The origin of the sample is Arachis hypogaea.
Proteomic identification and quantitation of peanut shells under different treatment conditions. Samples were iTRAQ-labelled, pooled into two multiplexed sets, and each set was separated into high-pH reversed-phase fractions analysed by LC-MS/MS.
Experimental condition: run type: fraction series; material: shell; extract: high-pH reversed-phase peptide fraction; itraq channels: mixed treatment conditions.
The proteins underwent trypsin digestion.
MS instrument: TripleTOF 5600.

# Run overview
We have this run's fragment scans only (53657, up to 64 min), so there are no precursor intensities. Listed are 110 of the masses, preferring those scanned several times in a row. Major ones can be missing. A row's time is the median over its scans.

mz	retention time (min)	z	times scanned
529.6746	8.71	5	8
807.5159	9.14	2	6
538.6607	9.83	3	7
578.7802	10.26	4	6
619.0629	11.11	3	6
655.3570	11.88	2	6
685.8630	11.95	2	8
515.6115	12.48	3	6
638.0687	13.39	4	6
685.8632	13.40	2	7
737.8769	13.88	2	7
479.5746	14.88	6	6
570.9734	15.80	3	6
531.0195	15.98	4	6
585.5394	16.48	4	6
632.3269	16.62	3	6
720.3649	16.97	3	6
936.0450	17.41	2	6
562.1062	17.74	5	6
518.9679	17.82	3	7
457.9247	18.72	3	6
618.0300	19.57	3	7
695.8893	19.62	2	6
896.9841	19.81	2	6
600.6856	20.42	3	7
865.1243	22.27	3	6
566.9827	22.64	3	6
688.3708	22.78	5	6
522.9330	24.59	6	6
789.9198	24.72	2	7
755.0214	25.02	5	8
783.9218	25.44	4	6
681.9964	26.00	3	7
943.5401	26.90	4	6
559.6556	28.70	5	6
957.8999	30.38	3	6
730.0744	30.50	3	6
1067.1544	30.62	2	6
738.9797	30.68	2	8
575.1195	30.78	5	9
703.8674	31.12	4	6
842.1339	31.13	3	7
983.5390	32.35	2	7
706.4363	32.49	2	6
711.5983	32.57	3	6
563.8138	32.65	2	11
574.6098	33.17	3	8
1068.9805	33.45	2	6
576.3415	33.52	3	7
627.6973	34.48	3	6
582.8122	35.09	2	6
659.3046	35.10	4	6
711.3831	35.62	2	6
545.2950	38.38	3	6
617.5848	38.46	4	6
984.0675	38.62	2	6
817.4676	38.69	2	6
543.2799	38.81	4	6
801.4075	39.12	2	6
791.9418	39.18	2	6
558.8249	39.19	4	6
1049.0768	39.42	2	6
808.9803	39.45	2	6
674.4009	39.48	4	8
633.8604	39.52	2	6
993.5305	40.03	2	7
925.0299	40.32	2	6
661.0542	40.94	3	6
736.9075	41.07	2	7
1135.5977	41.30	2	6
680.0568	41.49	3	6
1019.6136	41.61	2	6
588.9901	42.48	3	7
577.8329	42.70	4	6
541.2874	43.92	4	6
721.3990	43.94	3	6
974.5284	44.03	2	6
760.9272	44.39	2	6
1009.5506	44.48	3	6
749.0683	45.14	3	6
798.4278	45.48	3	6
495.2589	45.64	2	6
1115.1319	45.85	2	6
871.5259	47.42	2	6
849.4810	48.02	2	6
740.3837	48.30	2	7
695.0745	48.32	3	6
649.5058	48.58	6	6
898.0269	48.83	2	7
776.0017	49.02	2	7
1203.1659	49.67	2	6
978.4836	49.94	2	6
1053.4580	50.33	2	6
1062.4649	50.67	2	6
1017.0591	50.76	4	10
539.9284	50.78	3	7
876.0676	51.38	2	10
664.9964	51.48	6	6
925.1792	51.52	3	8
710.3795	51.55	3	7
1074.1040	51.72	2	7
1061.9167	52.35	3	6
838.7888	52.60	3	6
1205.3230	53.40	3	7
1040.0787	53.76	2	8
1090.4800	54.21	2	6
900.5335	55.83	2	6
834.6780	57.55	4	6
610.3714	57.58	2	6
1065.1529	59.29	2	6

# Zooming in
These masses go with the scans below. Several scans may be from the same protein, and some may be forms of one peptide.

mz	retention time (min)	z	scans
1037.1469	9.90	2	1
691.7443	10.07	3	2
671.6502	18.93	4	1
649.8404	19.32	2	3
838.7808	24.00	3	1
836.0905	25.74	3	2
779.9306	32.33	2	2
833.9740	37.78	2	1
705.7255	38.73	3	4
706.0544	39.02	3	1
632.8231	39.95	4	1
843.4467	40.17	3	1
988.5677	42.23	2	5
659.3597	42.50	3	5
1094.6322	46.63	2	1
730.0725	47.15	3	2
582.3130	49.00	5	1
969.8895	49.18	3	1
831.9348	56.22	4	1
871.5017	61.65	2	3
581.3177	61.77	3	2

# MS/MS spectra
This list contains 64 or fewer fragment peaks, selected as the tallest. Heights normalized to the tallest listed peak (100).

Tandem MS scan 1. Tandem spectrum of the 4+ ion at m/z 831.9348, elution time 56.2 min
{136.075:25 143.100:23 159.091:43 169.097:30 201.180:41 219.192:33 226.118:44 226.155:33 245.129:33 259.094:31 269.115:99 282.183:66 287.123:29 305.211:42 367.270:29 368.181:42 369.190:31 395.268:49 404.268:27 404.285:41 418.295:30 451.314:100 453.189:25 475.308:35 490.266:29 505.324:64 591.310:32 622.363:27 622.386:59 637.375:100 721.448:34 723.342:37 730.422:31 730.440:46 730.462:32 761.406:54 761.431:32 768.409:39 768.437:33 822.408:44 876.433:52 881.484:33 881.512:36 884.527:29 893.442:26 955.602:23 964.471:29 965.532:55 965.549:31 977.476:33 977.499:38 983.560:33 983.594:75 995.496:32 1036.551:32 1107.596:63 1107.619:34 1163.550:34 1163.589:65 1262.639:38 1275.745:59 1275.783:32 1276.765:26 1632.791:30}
Annotation: 451.314 is y1 +K(itraq8) | 1632.791 is y10 | 995.496 is y13^2+ +PFL | 418.295 is b1 +(itraq8)-L | 622.386 is b3 +GF | 721.448 is b4 +V | 965.532 is b6 +ED | 1036.551 is b7 +A | 1107.596 is b8 +A | 136.075 is immonium Y | 305.211 is cleaved tag
Candidate: (itraq8)-LGFVEDAAIDPFLFDEQYNTFHK(itraq8), highly likely
Source protein: Pre-mRNA-processing factor 17 (DS421_19g661800, A0A6B9VCX1)

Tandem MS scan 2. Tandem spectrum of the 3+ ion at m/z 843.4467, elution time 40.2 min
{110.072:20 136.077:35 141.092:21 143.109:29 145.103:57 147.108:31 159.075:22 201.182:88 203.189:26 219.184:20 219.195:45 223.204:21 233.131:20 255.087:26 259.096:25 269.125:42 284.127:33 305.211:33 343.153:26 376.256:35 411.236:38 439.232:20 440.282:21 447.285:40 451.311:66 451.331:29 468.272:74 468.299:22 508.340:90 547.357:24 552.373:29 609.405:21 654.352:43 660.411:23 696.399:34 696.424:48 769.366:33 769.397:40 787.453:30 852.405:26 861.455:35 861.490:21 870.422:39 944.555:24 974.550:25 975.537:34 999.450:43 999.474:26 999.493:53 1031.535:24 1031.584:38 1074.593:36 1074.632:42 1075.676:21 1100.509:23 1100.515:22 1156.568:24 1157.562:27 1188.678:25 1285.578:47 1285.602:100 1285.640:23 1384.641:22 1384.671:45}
Annotation: 451.311 is y1 +K(itraq8) | 508.340 is y2 +G | 696.424 is y4 +ST | 1031.584 is y7 +STF | 468.272 is b1 +(itraq8)-Y | 654.352 is b2 +W | 769.397 is b3 +D | 870.422 is b4 +T | 999.474 is b5 +E | 1100.515 is b6 +T | 1157.562 is b7 +G | 1285.602 is b8 +Q | 1384.671 is b9 +V | 852.405 is b4-H2O | 440.282 is a1 | 136.077 is immonium Y | 305.211 is cleaved tag
Candidate: (itraq8)-YWDTETGQVISTFSTGK(itraq8), almost certain
Source protein: Pre-mRNA-processing factor 17 (DS421_19g661800, A0A6B9VCX1)

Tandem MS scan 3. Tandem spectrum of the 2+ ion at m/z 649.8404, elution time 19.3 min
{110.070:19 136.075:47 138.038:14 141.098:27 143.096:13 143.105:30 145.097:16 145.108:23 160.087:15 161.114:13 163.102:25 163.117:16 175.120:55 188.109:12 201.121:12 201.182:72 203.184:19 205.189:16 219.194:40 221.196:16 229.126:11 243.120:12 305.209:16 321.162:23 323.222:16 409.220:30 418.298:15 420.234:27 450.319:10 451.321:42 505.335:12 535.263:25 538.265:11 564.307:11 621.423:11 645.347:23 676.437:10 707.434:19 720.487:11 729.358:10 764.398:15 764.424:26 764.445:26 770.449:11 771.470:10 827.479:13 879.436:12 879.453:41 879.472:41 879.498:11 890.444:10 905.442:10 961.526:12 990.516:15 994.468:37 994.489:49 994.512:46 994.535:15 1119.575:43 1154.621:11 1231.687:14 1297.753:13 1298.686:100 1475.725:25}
Annotation: 175.120 is y1 +R | 409.220 is y3 +AY | 538.265 is y4 +E | 764.424 is y6 +IL | 879.453 is y7 +D | 420.234 is b1 +(itraq8)-N(deam) | 535.263 is b2 +D | 961.526 is b6 | 321.162 is y2-NH3 | 1298.686 is parent | 136.075 is immonium Y
Candidate: (itraq8)-N(deam)DILEAYR, almost certain
Source protein: MGS-like domain-containing protein (Ahy_A10g047029, A0A445B1A4)

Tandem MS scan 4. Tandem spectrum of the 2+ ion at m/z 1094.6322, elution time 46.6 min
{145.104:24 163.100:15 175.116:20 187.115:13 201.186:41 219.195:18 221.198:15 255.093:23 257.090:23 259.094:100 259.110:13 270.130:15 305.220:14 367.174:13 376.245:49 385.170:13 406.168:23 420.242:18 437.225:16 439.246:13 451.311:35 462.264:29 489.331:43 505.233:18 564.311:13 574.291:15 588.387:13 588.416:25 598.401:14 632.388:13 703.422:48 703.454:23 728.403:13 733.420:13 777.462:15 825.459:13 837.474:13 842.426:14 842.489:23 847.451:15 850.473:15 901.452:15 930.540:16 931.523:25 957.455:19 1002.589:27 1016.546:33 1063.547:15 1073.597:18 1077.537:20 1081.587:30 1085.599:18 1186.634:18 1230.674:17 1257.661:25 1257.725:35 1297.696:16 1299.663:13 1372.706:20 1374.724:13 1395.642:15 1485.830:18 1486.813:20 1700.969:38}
Annotation: 175.116 is y1 +R | 842.489 is y7 | 1016.546 is y9 +SS | 1186.634 is y11 +AV | 1257.661 is y12 +A | 1372.706 is y13 +D | 376.245 is b1 +(itraq8)-A | 489.331 is b2 +L | 588.387 is b3 +V | 703.422 is b4 +D | 931.523 is b6 +LD | 1002.589 is b7 +A | 1073.597 is b8 +A | 728.403 is y6-NH3 | 825.459 is y7-NH3 | 1085.599 is parent-H2O^2+
Candidate: (itraq8)-ALVDLDAAVSSPLLTNER, almost certain
Source protein: Purple acid phosphatase (Ahy_A08g040208, A0A445BYH7)

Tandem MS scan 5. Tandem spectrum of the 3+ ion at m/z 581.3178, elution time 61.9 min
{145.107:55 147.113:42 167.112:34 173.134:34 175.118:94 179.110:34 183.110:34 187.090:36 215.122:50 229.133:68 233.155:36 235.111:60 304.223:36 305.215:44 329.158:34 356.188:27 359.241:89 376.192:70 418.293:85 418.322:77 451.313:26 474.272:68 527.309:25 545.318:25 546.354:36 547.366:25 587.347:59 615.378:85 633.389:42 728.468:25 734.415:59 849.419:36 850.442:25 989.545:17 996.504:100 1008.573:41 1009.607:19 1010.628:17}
Annotation: 175.118 is y1 +R | 359.241 is y3 +IA | 474.272 is y4 +D | 587.347 is y5 +I | 734.415 is y6 +F | 996.504 is y8 +FD | 418.293 is b1 +(itraq8)-L | 546.354 is b2 +Q | 633.389 is b3 +S | 1008.573 is b6 +LFD | 229.133 is y2-NH3 | 615.378 is b3-H2O | 728.468 is b4-H2O
Candidate: (itraq8)-LQSLFDFIDIAR, almost certain
Source protein: UBX domain-containing protein (Ahy_B05g079185, A0A444Z952)

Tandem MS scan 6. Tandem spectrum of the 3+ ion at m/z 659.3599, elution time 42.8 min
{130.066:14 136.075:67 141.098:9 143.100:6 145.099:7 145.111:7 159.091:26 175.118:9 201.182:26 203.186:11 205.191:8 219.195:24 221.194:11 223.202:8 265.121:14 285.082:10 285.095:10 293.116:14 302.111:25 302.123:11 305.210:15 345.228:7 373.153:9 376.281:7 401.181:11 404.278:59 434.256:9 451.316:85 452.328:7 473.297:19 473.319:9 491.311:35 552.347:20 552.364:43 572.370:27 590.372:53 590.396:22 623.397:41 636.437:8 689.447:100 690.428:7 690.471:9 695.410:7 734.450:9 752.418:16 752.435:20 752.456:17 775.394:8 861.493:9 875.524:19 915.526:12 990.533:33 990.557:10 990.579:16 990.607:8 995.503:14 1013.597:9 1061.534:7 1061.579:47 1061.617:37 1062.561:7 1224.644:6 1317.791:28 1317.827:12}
Annotation: 451.316 is y1 +K(itraq8) | 552.364 is y2 +T | 623.397 is y3 +A | 752.456 is y4 +E | 915.526 is y5 +Y | 404.278 is b1 +(itraq8)-V | 491.311 is b2 +S | 590.372 is b3 +V | 689.447 is b4 +V | 875.524 is b5 +W | 990.557 is b6 +D | 1061.579 is b7 +A | 1224.644 is b8 +Y | 473.297 is b2-H2O | 572.370 is b3-H2O | 376.281 is a1 | 302.111 is int WD | 401.181 is int VWD | 136.075 is immonium Y | 159.091 is immonium W | 305.210 is cleaved tag
Candidate: (itraq8)-VSVVWDAYEATK(itraq8), almost certain
Source protein: UDP-glucose 6-dehydrogenase (Ahy_A04g017558, A0A445DBF2)

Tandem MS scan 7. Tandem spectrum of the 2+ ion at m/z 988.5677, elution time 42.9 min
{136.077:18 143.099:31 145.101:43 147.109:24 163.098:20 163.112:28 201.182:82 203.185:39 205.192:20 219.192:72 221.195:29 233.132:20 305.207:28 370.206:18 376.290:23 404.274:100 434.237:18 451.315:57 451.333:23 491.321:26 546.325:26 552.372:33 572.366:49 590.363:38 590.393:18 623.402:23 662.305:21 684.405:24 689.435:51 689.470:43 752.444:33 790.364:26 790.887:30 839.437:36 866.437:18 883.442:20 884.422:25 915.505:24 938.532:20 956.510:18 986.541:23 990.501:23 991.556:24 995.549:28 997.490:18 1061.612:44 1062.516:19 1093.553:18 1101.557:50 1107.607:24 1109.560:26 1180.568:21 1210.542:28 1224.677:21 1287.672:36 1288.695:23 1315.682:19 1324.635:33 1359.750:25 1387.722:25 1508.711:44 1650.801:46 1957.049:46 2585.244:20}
The same neutral mass as scan 6, in a different charge state and at about the same time. The peaks in common include that scan's b1, b2, y1, y2, y3, y4 and y5.
Annotation: 451.315 is y1 +K(itraq8) | 552.372 is y2 +T | 623.402 is y3 +A | 752.444 is y4 +E | 915.505 is y5 +Y | 986.541 is y6 +A | 1101.557 is y7 +D | 1287.672 is y8 +W | 404.274 is b1 +(itraq8)-V | 491.321 is b2 +S | 590.393 is b3 +V | 1061.612 is b7 | 1224.677 is b8 +Y | 572.366 is b3-H2O | 376.290 is a1 | 136.077 is immonium Y
Candidate: (itraq8)-VSVVWDAYEATK(itraq8), almost certain
Source protein: UDP-glucose 6-dehydrogenase (Ahy_A04g017558, A0A445DBF2)

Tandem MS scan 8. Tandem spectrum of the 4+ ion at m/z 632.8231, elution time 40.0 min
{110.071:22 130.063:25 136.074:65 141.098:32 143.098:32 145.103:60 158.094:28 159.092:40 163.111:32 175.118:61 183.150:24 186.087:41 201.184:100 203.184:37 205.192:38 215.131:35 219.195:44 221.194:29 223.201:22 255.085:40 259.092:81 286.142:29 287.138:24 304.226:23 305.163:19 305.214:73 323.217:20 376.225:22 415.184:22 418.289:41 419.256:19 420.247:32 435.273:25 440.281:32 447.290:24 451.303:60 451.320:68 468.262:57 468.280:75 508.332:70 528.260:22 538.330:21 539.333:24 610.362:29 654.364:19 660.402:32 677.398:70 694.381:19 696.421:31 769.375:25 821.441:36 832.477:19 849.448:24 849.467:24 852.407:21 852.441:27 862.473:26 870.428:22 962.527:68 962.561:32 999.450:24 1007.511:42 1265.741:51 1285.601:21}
Same neutral mass as scan 2, at another charge and at about the same time. Recurring here: that scan's b1, b2, b4, b8, y1, y2 and y4.
Annotation: 451.320 is y1 +K(itraq8) | 508.332 is y2 +G | 696.421 is y4 +ST | 468.280 is b1 +(itraq8)-Y | 654.364 is b2 +W | 769.375 is b3 +D | 870.428 is b4 +T | 1285.601 is b8 | 677.398 is y10-H2O^2+ | 821.441 is y13-NH3^2+ | 852.407 is b4-H2O | 440.281 is a1 | 136.074 is immonium Y | 159.092 is immonium W | 305.214 is cleaved tag
Candidate: (itraq8)-YWDTETGQVISTFSTGK(itraq8), almost certain
Source protein: Pre-mRNA-processing factor 17 (DS421_19g661800, A0A6B9VCX1)

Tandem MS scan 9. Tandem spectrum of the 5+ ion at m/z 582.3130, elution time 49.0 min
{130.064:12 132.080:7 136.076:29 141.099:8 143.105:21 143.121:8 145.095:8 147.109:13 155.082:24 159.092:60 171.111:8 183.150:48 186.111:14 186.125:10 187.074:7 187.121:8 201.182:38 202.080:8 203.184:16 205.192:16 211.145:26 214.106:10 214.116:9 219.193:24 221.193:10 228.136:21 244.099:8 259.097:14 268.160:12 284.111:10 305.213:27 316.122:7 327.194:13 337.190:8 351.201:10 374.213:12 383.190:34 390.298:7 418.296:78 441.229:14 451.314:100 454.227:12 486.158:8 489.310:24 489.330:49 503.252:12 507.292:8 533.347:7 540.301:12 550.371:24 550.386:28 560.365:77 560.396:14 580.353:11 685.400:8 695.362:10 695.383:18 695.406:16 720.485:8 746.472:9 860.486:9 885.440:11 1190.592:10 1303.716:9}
Annotation: 451.314 is y1 +K(itraq8) | 550.386 is y2 +V | 720.485 is y4 +AV | 418.296 is b1 +(itraq8)-I | 489.330 is b2 +A | 560.365 is b3 +A | 860.486 is b5 +WN | 1190.592 is b8 +SDQ | 533.347 is y2-NH3 | 390.298 is a1 | 383.190 is int PGLD | 454.227 is int DQLP | 136.076 is immonium Y | 159.092 is immonium W
Candidate: (itraq8)-IAAWNSDQLPIYEPGLDAVVK(itraq8), highly likely
Source protein: UDP-glucose 6-dehydrogenase (Ahy_A04g017558, A0A445DBF2)

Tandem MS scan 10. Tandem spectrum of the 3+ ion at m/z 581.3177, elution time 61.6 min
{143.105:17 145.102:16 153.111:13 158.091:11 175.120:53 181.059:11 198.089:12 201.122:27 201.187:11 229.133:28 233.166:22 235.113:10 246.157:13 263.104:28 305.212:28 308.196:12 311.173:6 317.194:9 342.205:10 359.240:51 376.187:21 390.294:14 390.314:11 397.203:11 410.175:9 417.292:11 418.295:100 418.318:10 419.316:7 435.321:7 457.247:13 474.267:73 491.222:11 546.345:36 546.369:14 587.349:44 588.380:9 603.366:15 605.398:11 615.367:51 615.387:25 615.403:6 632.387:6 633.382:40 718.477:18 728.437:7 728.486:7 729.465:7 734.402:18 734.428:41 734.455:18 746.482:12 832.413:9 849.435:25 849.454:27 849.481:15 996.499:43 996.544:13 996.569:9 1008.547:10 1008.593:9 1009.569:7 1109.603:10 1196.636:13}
The same precursor as scan 5 and at about the same time. Recurring here: scan 5's b2, b3, y1, y3, y4, y5, y6 and y8.
Annotation: 175.120 is y1 +R | 246.157 is y2 +A | 359.240 is y3 +I | 474.267 is y4 +D | 587.349 is y5 +I | 734.428 is y6 +F | 849.454 is y7 +D | 996.499 is y8 +F | 1109.603 is y9 +L | 1196.636 is y10 +S | 418.295 is b1 +(itraq8)-L | 546.345 is b2 +Q | 633.382 is b3 +S | 746.482 is b4 +L | 1008.547 is b6 +FD | 158.091 is y1-NH3 | 229.133 is y2-NH3 | 457.247 is y4-NH3 | 832.413 is y7-NH3 | 615.367 is b3-H2O | 390.294 is a1 | 605.398 is a3 | 718.477 is a4 | 201.122 is int SL | 263.104 is int FD | 376.187 is int LFD | 305.212 is cleaved tag
Candidate: (itraq8)-LQSLFDFIDIAR, almost certain
Source protein: UBX domain-containing protein (Ahy_B05g079185, A0A444Z952)

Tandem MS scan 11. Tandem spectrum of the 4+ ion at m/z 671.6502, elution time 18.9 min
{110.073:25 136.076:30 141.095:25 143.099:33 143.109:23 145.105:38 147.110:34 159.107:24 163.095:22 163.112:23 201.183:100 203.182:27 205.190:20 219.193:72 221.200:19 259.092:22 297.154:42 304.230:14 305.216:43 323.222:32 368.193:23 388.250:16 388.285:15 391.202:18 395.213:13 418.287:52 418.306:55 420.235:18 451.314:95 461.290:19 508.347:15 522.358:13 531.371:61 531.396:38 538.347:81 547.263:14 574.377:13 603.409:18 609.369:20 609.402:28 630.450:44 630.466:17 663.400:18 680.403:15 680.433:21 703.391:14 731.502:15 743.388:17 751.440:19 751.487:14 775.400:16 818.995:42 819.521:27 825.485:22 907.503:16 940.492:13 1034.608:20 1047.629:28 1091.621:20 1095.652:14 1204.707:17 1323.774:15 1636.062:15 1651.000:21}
Annotation: 451.314 is y1 +K(itraq8) | 538.347 is y2 +S | 680.433 is y4 +AA | 1047.629 is y8 | 531.371 is b2 +(itraq8)-LL | 630.450 is b3 +V | 731.502 is b4 +T | 1034.608 is b7 +SSE | 1091.621 is b8 +G | 1204.707 is b9 +I | 818.995 is b10^2+ +K(itraq8) | 663.400 is y4-NH3 | 297.154 is int PAQ | 368.193 is int PAQA | 603.409 is int GIK(itraq8)
Candidate: (itraq8)-LLVTSSEGIK(itraq8)PAQAAASK(itraq8), almost certain
Source protein: Oxalate--CoA ligase (Ahy_A05g021966, A0A445CZ64)

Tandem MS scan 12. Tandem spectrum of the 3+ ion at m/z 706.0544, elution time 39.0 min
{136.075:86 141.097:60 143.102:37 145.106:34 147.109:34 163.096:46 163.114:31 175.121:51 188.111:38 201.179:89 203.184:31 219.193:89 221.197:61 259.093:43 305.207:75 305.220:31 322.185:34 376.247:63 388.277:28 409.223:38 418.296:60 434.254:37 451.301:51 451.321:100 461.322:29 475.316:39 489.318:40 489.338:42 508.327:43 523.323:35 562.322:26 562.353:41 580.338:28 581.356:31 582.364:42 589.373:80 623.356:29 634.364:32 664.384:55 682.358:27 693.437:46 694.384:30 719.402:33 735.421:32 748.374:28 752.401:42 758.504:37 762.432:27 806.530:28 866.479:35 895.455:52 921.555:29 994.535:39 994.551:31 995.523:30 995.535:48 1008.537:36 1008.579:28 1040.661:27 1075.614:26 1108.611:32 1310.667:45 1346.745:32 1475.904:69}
Annotation: 451.321 is y1 +K(itraq8) | 693.437 is y3 +LE | 806.530 is y4 +L | 921.555 is y5 +D | 1008.579 is y6 +S | 418.296 is b1 +(itraq8)-L | 475.316 is b2 +G | 589.373 is b3 +N | 866.479 is b5 +YN | 994.535 is b6 +Q | 562.353 is y2-H2O | 1346.745 is y9-NH3 | 136.075 is immonium Y | 995.535 is b6 13C
Candidate: (itraq8)-LGNYNQLSDLLEK(itraq8) with an M+1 precursor, about even or (itraq8)-LGNYNQ(deam)LSDLLEK(itraq8), less likely or (itraq8)-LGNYN(deam)QLSDLLEK(itraq8), less likely
Source protein: Protein argonaute (Ahy_B04g070511, A0A444ZHF6)

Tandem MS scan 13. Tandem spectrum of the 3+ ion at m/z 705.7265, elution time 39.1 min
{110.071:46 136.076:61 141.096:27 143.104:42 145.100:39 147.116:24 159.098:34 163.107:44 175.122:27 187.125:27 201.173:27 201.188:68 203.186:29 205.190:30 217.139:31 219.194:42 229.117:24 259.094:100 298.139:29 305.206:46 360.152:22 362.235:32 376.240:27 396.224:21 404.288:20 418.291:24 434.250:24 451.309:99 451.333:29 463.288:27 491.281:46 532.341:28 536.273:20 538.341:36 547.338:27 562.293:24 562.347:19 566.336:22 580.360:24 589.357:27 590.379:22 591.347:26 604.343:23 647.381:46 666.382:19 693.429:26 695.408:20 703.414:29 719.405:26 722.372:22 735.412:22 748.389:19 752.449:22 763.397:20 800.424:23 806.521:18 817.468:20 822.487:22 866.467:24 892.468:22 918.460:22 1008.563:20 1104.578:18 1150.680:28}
Annotation: 451.309 is y1 +K(itraq8) | 580.360 is y2 +E | 693.429 is y3 +L | 806.521 is y4 +L | 1008.563 is y6 +SD | 418.291 is b1 +(itraq8)-L | 589.357 is b3 +GN | 866.467 is b5 +YN | 562.347 is y2-H2O | 735.412 is b4-NH3 | 136.076 is immonium Y
Candidate: (itraq8)-LGNYNQLSDLLEK(itraq8), highly likely
Source protein: Protein argonaute (Ahy_B04g070511, A0A444ZHF6)

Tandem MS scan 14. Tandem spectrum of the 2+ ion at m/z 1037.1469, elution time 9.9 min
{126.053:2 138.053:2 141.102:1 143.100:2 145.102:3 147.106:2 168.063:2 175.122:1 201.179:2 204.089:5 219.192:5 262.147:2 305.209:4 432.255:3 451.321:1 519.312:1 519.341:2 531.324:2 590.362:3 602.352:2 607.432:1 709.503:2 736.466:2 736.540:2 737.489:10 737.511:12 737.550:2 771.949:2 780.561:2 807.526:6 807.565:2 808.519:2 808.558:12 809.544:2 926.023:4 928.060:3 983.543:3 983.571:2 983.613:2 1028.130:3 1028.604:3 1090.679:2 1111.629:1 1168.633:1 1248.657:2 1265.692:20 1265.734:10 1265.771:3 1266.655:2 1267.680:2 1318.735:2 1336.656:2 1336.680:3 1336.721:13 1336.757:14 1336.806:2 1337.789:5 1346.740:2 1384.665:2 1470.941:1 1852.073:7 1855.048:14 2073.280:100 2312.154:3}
Annotation: 175.122 is y1 +R | 262.147 is y2 +S | 432.255 is y4 +GI | 531.324 is y5 +V | 602.352 is y6 +A | 983.571 is y10 | 1111.629 is y12 +GA | 1168.633 is y13 +G | 1265.692 is y14 +P | 1336.721 is y15 +A | 737.511 is b1 +(itraq8)-K(itraq8) | 808.558 is b2 +A | 1090.679 is b6 | 771.949 is b11^2+ | 1248.657 is y14-NH3 | 1318.735 is y15-H2O | 780.561 is a2 | 1028.130 is parent-H2O^2+ | 1028.604 is parent-NH3^2+
Candidate: (itraq8)-K(itraq8)APGGAPANVAVGISR, almost certain
Source protein: fructokinase (Ahy_B07g087646, A0A444YCM7)

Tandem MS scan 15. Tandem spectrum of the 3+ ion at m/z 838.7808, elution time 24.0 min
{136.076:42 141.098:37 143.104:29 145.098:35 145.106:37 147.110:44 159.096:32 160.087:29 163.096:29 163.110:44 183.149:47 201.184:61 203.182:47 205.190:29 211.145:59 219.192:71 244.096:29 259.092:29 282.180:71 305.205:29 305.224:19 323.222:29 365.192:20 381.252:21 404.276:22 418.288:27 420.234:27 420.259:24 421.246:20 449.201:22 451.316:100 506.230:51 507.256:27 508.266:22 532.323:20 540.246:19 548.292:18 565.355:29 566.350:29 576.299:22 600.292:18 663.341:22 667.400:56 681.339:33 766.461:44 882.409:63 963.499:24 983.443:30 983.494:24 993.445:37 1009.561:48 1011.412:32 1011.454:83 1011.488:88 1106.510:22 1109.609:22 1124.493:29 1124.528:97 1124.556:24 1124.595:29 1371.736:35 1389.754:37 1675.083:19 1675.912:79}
Annotation: 451.316 is y1 +K(itraq8) | 566.350 is y2 +D | 667.400 is y3 +T | 766.461 is y4 +V | 1009.561 is y6 +NE | 420.234 is b1 +(itraq8)-D | 681.339 is b4 +SSS | 882.409 is b6 +SN | 1011.454 is b7 +E | 1124.528 is b8 +I | 576.299 is b3-H2O | 993.445 is b7-H2O | 1106.510 is b8-H2O | 282.180 is int PLA | 381.252 is int PLAV
Candidate: (itraq8)-DSSSSNEIPLAVNEVTDK(itraq8) with an M+1 precursor, highly likely or (itraq8)-DSSSSNEIPLAVN(deam)EVTDK(itraq8), less likely
Deamidation and a 13C precursor both add about 1 Da.
Source protein: Riboflavin biosynthesis protein PYRD, chloroplastic (Ahy_B09g094603, A0A444XBP7)

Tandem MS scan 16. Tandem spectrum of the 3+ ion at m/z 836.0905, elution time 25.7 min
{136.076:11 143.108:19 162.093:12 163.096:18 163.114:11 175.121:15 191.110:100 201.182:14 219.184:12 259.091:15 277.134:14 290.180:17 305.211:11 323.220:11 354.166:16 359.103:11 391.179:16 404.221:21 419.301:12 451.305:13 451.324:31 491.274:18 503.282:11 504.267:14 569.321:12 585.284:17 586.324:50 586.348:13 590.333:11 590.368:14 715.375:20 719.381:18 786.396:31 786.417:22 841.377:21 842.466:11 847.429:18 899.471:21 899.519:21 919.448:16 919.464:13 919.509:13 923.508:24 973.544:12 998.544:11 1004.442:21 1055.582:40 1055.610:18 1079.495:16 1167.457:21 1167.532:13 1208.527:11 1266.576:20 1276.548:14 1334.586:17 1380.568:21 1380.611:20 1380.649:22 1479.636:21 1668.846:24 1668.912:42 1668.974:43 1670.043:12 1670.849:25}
Annotation: 175.121 is y1 +R | 586.324 is y6 | 715.375 is y7 +E | 786.417 is y8 +A | 998.544 is y10 +VI | 1055.582 is y11 +G | 491.274 is b2 +(itraq8)-DA | 719.381 is b4 +VE | 919.464 is b6 +EA | 1079.495 is b7 +C(cam) | 1208.527 is b8 +E | 569.321 is y12-NH3^2+ | 1334.586 is b10-H2O | 305.211 is cleaved tag
Candidate: (itraq8)-DAVEEAC(cam)ESGVGVIAEPGGSIR, almost certain
Source protein: MGS-like domain-containing protein (Ahy_A10g047029, A0A445B1A4)

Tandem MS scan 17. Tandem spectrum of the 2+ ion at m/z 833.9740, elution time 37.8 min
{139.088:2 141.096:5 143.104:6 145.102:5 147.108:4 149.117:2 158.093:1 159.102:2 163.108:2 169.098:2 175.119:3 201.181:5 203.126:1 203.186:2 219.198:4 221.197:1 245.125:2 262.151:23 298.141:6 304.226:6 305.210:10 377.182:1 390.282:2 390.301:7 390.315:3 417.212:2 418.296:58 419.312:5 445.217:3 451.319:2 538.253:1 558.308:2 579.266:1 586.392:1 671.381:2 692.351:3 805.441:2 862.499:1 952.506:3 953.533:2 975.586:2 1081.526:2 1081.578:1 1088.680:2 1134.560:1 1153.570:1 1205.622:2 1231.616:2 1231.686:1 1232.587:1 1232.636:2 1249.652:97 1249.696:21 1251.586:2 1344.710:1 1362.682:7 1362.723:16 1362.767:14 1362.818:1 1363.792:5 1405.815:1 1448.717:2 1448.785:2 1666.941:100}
Annotation: 175.119 is y1 +R | 262.151 is y2 +S | 377.182 is y3 +D | 579.266 is y5 +TT | 692.351 is y6 +L | 805.441 is y7 +I | 952.506 is y8 +F | 1249.652 is y11 +PAE | 418.296 is b1 +(itraq8)-L | 586.392 is b3 +PA | 862.499 is b5 +EF | 975.586 is b6 +I | 1088.680 is b7 +L | 1405.815 is b10 +TTD | 158.093 is y1-NH3 | 245.125 is y2-NH3 | 1134.560 is y10-H2O | 1231.616 is y11-H2O | 1232.636 is y11-NH3 | 390.301 is a1 | 1666.941 is parent | 169.098 is int PA | 298.141 is int PAE | 671.381 is int PAEFIL | 305.210 is cleaved tag
Candidate: (itraq8)-LPAEFILTTDSR, almost certain
Source protein: Purple acid phosphatase (Ahy_A08g040208, A0A445BYH7)

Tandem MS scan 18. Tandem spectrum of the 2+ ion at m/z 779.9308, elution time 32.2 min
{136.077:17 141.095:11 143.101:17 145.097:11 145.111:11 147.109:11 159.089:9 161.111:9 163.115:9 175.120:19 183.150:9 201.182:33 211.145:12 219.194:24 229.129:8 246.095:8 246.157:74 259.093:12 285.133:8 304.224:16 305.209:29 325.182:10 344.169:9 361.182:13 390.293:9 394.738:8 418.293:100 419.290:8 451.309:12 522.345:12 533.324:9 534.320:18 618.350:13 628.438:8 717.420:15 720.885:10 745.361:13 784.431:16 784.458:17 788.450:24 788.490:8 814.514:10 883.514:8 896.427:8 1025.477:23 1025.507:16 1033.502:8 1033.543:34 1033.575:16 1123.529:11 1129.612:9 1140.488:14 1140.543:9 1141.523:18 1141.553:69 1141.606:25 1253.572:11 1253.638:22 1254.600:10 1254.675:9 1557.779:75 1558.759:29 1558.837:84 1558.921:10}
Annotation: 175.120 is y1 +R | 246.157 is y2 +A | 361.182 is y3 +N(deam) | 745.361 is y7 | 1141.553 is y10 +PLW | 418.293 is b1 +(itraq8)-L | 628.438 is b3 +PL | 814.514 is b4 +W | 229.129 is y2-NH3 | 159.089 is immonium W
Candidate: (itraq8)-LPLWPSAEN(deam)AR, almost certain
Source protein: fructokinase (Ahy_B07g087646, A0A444YCM7)

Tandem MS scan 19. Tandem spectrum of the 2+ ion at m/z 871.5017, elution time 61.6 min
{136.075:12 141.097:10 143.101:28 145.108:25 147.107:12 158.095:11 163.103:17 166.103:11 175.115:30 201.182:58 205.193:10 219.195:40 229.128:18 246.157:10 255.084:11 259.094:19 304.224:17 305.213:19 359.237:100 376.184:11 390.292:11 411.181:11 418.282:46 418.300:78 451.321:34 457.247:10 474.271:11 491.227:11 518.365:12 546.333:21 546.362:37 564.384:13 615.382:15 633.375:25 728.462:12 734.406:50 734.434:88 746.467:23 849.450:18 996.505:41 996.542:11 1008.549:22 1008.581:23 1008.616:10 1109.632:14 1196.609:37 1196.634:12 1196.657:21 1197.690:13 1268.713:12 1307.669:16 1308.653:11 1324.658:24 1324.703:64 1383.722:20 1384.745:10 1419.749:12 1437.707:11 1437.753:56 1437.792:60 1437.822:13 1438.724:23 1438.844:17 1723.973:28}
The same neutral mass as scan 5, in a different charge state and at about the same time. Recurring here: that scan's b1, b2, b6, y3, y4, y6 and y8.
Annotation: 246.157 is y2 +AR | 359.237 is y3 +I | 474.271 is y4 +D | 734.406 is y6 +FI | 849.450 is y7 +D | 996.505 is y8 +F | 1196.634 is y10 +SL | 1324.703 is y11 +Q | 418.300 is b1 +(itraq8)-L | 546.362 is b2 +Q | 746.467 is b4 +SL | 1008.581 is b6 +FD | 1268.713 is b8 +FI | 1383.722 is b9 +D | 158.095 is y1-NH3 | 229.128 is y2-NH3 | 457.247 is y4-NH3 | 1307.669 is y11-NH3 | 615.382 is b3-H2O | 728.462 is b4-H2O | 518.365 is a2 | 305.213 is cleaved tag
Candidate: (itraq8)-LQSLFDFIDIAR, almost certain
Source protein: UBX domain-containing protein (Ahy_B05g079185, A0A444Z952)

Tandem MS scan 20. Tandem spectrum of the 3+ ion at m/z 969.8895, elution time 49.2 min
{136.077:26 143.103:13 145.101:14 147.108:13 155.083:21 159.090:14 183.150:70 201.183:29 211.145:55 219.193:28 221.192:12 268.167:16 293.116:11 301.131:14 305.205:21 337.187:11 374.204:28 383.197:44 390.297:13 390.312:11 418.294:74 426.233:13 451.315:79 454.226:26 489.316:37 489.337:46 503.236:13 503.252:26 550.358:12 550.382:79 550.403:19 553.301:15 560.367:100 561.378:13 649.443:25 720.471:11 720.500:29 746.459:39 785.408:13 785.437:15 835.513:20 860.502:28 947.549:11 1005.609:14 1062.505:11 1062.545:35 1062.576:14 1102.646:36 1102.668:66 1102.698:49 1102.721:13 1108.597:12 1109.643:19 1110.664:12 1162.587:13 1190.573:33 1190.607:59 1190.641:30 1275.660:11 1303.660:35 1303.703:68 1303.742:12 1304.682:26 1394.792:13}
The same neutral mass as scan 9, in a different charge state and at about the same time. Shared peaks include that scan's b1, b2, b3, b5, b8, y1, y2 and y4.
Annotation: 451.315 is y1 +K(itraq8) | 550.382 is y2 +V | 649.443 is y3 +V | 720.500 is y4 +A | 835.513 is y5 +D | 1005.609 is y7 +GL | 1102.668 is y8 +P | 1394.792 is y10 +YE | 418.294 is b1 +(itraq8)-I | 489.337 is b2 +A | 560.367 is b3 +A | 746.459 is b4 +W | 860.502 is b5 +N | 1062.545 is b7 +SD | 1190.607 is b8 +Q | 1303.703 is b9 +L | 390.297 is a1 | 183.150 is int LP-CO | 211.145 is int LP | 374.204 is int PIY | 454.226 is int DQLP | 136.077 is immonium Y | 159.090 is immonium W
Candidate: (itraq8)-IAAWNSDQLPIYEPGLDAVVK(itraq8), almost certain
Source protein: UDP-glucose 6-dehydrogenase (Ahy_A04g017558, A0A445DBF2)

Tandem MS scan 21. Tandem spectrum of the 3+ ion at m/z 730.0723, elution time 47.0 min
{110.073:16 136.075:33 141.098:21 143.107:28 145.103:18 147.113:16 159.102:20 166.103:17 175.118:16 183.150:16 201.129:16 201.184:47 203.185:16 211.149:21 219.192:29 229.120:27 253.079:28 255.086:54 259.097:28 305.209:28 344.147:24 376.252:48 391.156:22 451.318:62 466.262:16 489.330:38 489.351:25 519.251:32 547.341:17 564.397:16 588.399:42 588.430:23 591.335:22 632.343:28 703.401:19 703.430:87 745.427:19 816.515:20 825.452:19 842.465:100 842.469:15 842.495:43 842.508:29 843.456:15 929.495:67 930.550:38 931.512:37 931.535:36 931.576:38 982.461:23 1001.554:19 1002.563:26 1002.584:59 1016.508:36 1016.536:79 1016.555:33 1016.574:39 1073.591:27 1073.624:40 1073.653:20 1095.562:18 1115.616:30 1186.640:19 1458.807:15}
The same neutral mass as scan 4, at another charge and at about the same time. The peaks in common include scan 4's b3, b4, b6, b7, y1, y7, y9 and y11.
Annotation: 175.118 is y1 +R | 519.251 is y4 +TNE | 632.343 is y5 +L | 745.427 is y6 +L | 842.469 is y7 +P | 929.495 is y8 +S | 1016.536 is y9 +S | 1115.616 is y10 +V | 1186.640 is y11 +A | 376.252 is b1 +(itraq8)-A | 489.330 is b2 +L | 588.399 is b3 +V | 703.430 is b4 +D | 816.515 is b5 +L | 931.535 is b6 +D | 1002.584 is b7 +A | 1073.624 is b8 +A | 825.452 is y7-NH3 | 344.147 is int DLD
Candidate: (itraq8)-ALVDLDAAVSSPLLTNER, almost certain
Source protein: Purple acid phosphatase (Ahy_A08g040208, A0A445BYH7)

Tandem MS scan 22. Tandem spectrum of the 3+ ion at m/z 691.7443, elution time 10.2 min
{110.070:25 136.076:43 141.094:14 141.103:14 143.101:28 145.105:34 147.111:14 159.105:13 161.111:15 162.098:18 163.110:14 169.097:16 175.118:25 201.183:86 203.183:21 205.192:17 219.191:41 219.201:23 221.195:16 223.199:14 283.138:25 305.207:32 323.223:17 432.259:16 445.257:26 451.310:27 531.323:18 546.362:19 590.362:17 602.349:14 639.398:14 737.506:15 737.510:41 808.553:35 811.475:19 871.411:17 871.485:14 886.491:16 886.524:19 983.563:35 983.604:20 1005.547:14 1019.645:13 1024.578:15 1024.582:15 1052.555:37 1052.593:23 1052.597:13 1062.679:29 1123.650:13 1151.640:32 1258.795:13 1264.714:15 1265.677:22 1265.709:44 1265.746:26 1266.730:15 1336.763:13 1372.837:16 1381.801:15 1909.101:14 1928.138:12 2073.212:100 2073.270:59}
Same neutral mass as scan 14, at another charge and at about the same time. The peaks in common include that scan's b1, b2, y1, y4, y5, y10 and y14.
Annotation: 175.118 is y1 +R | 432.259 is y4 +GIS | 531.323 is y5 +V | 886.524 is y9 | 983.563 is y10 +P | 1265.709 is y14 | 737.510 is b1 +(itraq8)-K(itraq8) | 808.553 is b2 +A | 1019.645 is b5 +PGG | 1258.795 is b8 +APA | 1372.837 is b9 +N
Candidate: (itraq8)-K(itraq8)APGGAPANVAVGISR, almost certain
Source protein: fructokinase (Ahy_B07g087646, A0A444YCM7)

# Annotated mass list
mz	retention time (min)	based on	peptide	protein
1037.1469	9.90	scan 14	(itraq8)-K(itraq8)APGGAPANVAVGISR	fructokinase (A0A444YCM7)
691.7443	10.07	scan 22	(itraq8)-K(itraq8)APGGAPANVAVGISR	fructokinase (A0A444YCM7)
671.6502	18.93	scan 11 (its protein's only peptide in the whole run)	(itraq8)-LLVTSSEGIK(itraq8)PAQAAASK(itraq8)	Oxalate--CoA ligase (A0A445CZ64) (rests on one peptide)
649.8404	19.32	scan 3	(itraq8)-N(deam)DILEAYR	MGS-like domain-containing protein (A0A445B1A4)
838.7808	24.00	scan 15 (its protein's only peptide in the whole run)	(itraq8)-DSSSSNEIPLAVNEVTDK(itraq8) with an M+1 precursor	Riboflavin biosynthesis protein PYRD, chloroplastic (A0A444XBP7) (rests on one peptide)
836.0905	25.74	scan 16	(itraq8)-DAVEEAC(cam)ESGVGVIAEPGGSIR	MGS-like domain-containing protein (A0A445B1A4)
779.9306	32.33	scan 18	(itraq8)-LPLWPSAEN(deam)AR	fructokinase (A0A444YCM7)
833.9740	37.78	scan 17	(itraq8)-LPAEFILTTDSR	Purple acid phosphatase (A0A445BYH7)
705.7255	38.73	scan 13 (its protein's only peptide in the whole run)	(itraq8)-LGNYNQLSDLLEK(itraq8)	Protein argonaute (A0A444ZHF6) (rests on one peptide)
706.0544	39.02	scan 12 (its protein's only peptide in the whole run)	(itraq8)-LGNYNQLSDLLEK(itraq8) with an M+1 precursor (modification uncertain)	Protein argonaute (A0A444ZHF6) (rests on one peptide)
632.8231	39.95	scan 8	(itraq8)-YWDTETGQVISTFSTGK(itraq8)	Pre-mRNA-processing factor 17 (A0A6B9VCX1)
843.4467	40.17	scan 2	(itraq8)-YWDTETGQVISTFSTGK(itraq8)	Pre-mRNA-processing factor 17 (A0A6B9VCX1)
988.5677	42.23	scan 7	(itraq8)-VSVVWDAYEATK(itraq8)	UDP-glucose 6-dehydrogenase (A0A445DBF2)
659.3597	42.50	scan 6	(itraq8)-VSVVWDAYEATK(itraq8)	UDP-glucose 6-dehydrogenase (A0A445DBF2)
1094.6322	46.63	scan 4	(itraq8)-ALVDLDAAVSSPLLTNER	Purple acid phosphatase (A0A445BYH7)
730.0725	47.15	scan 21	(itraq8)-ALVDLDAAVSSPLLTNER	Purple acid phosphatase (A0A445BYH7)
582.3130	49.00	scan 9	(itraq8)-IAAWNSDQLPIYEPGLDAVVK(itraq8)	UDP-glucose 6-dehydrogenase (A0A445DBF2)
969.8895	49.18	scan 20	(itraq8)-IAAWNSDQLPIYEPGLDAVVK(itraq8)	UDP-glucose 6-dehydrogenase (A0A445DBF2)
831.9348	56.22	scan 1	(itraq8)-LGFVEDAAIDPFLFDEQYNTFHK(itraq8)	Pre-mRNA-processing factor 17 (A0A6B9VCX1)
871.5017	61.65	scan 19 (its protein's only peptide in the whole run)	(itraq8)-LQSLFDFIDIAR	UBX domain-containing protein (A0A444Z952) (rests on one peptide)
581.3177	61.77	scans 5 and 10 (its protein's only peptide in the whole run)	(itraq8)-LQSLFDFIDIAR	UBX domain-containing protein (A0A444Z952) (rests on one peptide)

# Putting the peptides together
- Scans 1, 2 and 8: 2 peptides of Pre-mRNA-processing factor 17 (DS421_19g661800, A0A6B9VCX1). These scans cover residues 103-125 and 363-379 of its 584 residues.
- Scans 3 and 16: 2 peptides of MGS-like domain-containing protein (Ahy_A10g047029, A0A445B1A4). These scans cover residues 356-363 and 548-569 of its 594 residues.
- Scans 4, 17 and 21: 2 peptides of Purple acid phosphatase (Ahy_A08g040208, A0A445BYH7). These scans cover residues 666-677 and 1430-1447 of its 1864 residues.
- Scans 6, 7, 9 and 20: 2 peptides of UDP-glucose 6-dehydrogenase (Ahy_A04g017558, A0A445DBF2). These scans cover residues 49-69 and 410-421 of its 491 residues.
- Scans 14, 18 and 22: 2 peptides of fructokinase (Ahy_B07g087646, A0A444YCM7). These scans cover residues 97-112 and 235-245 of its 388 residues.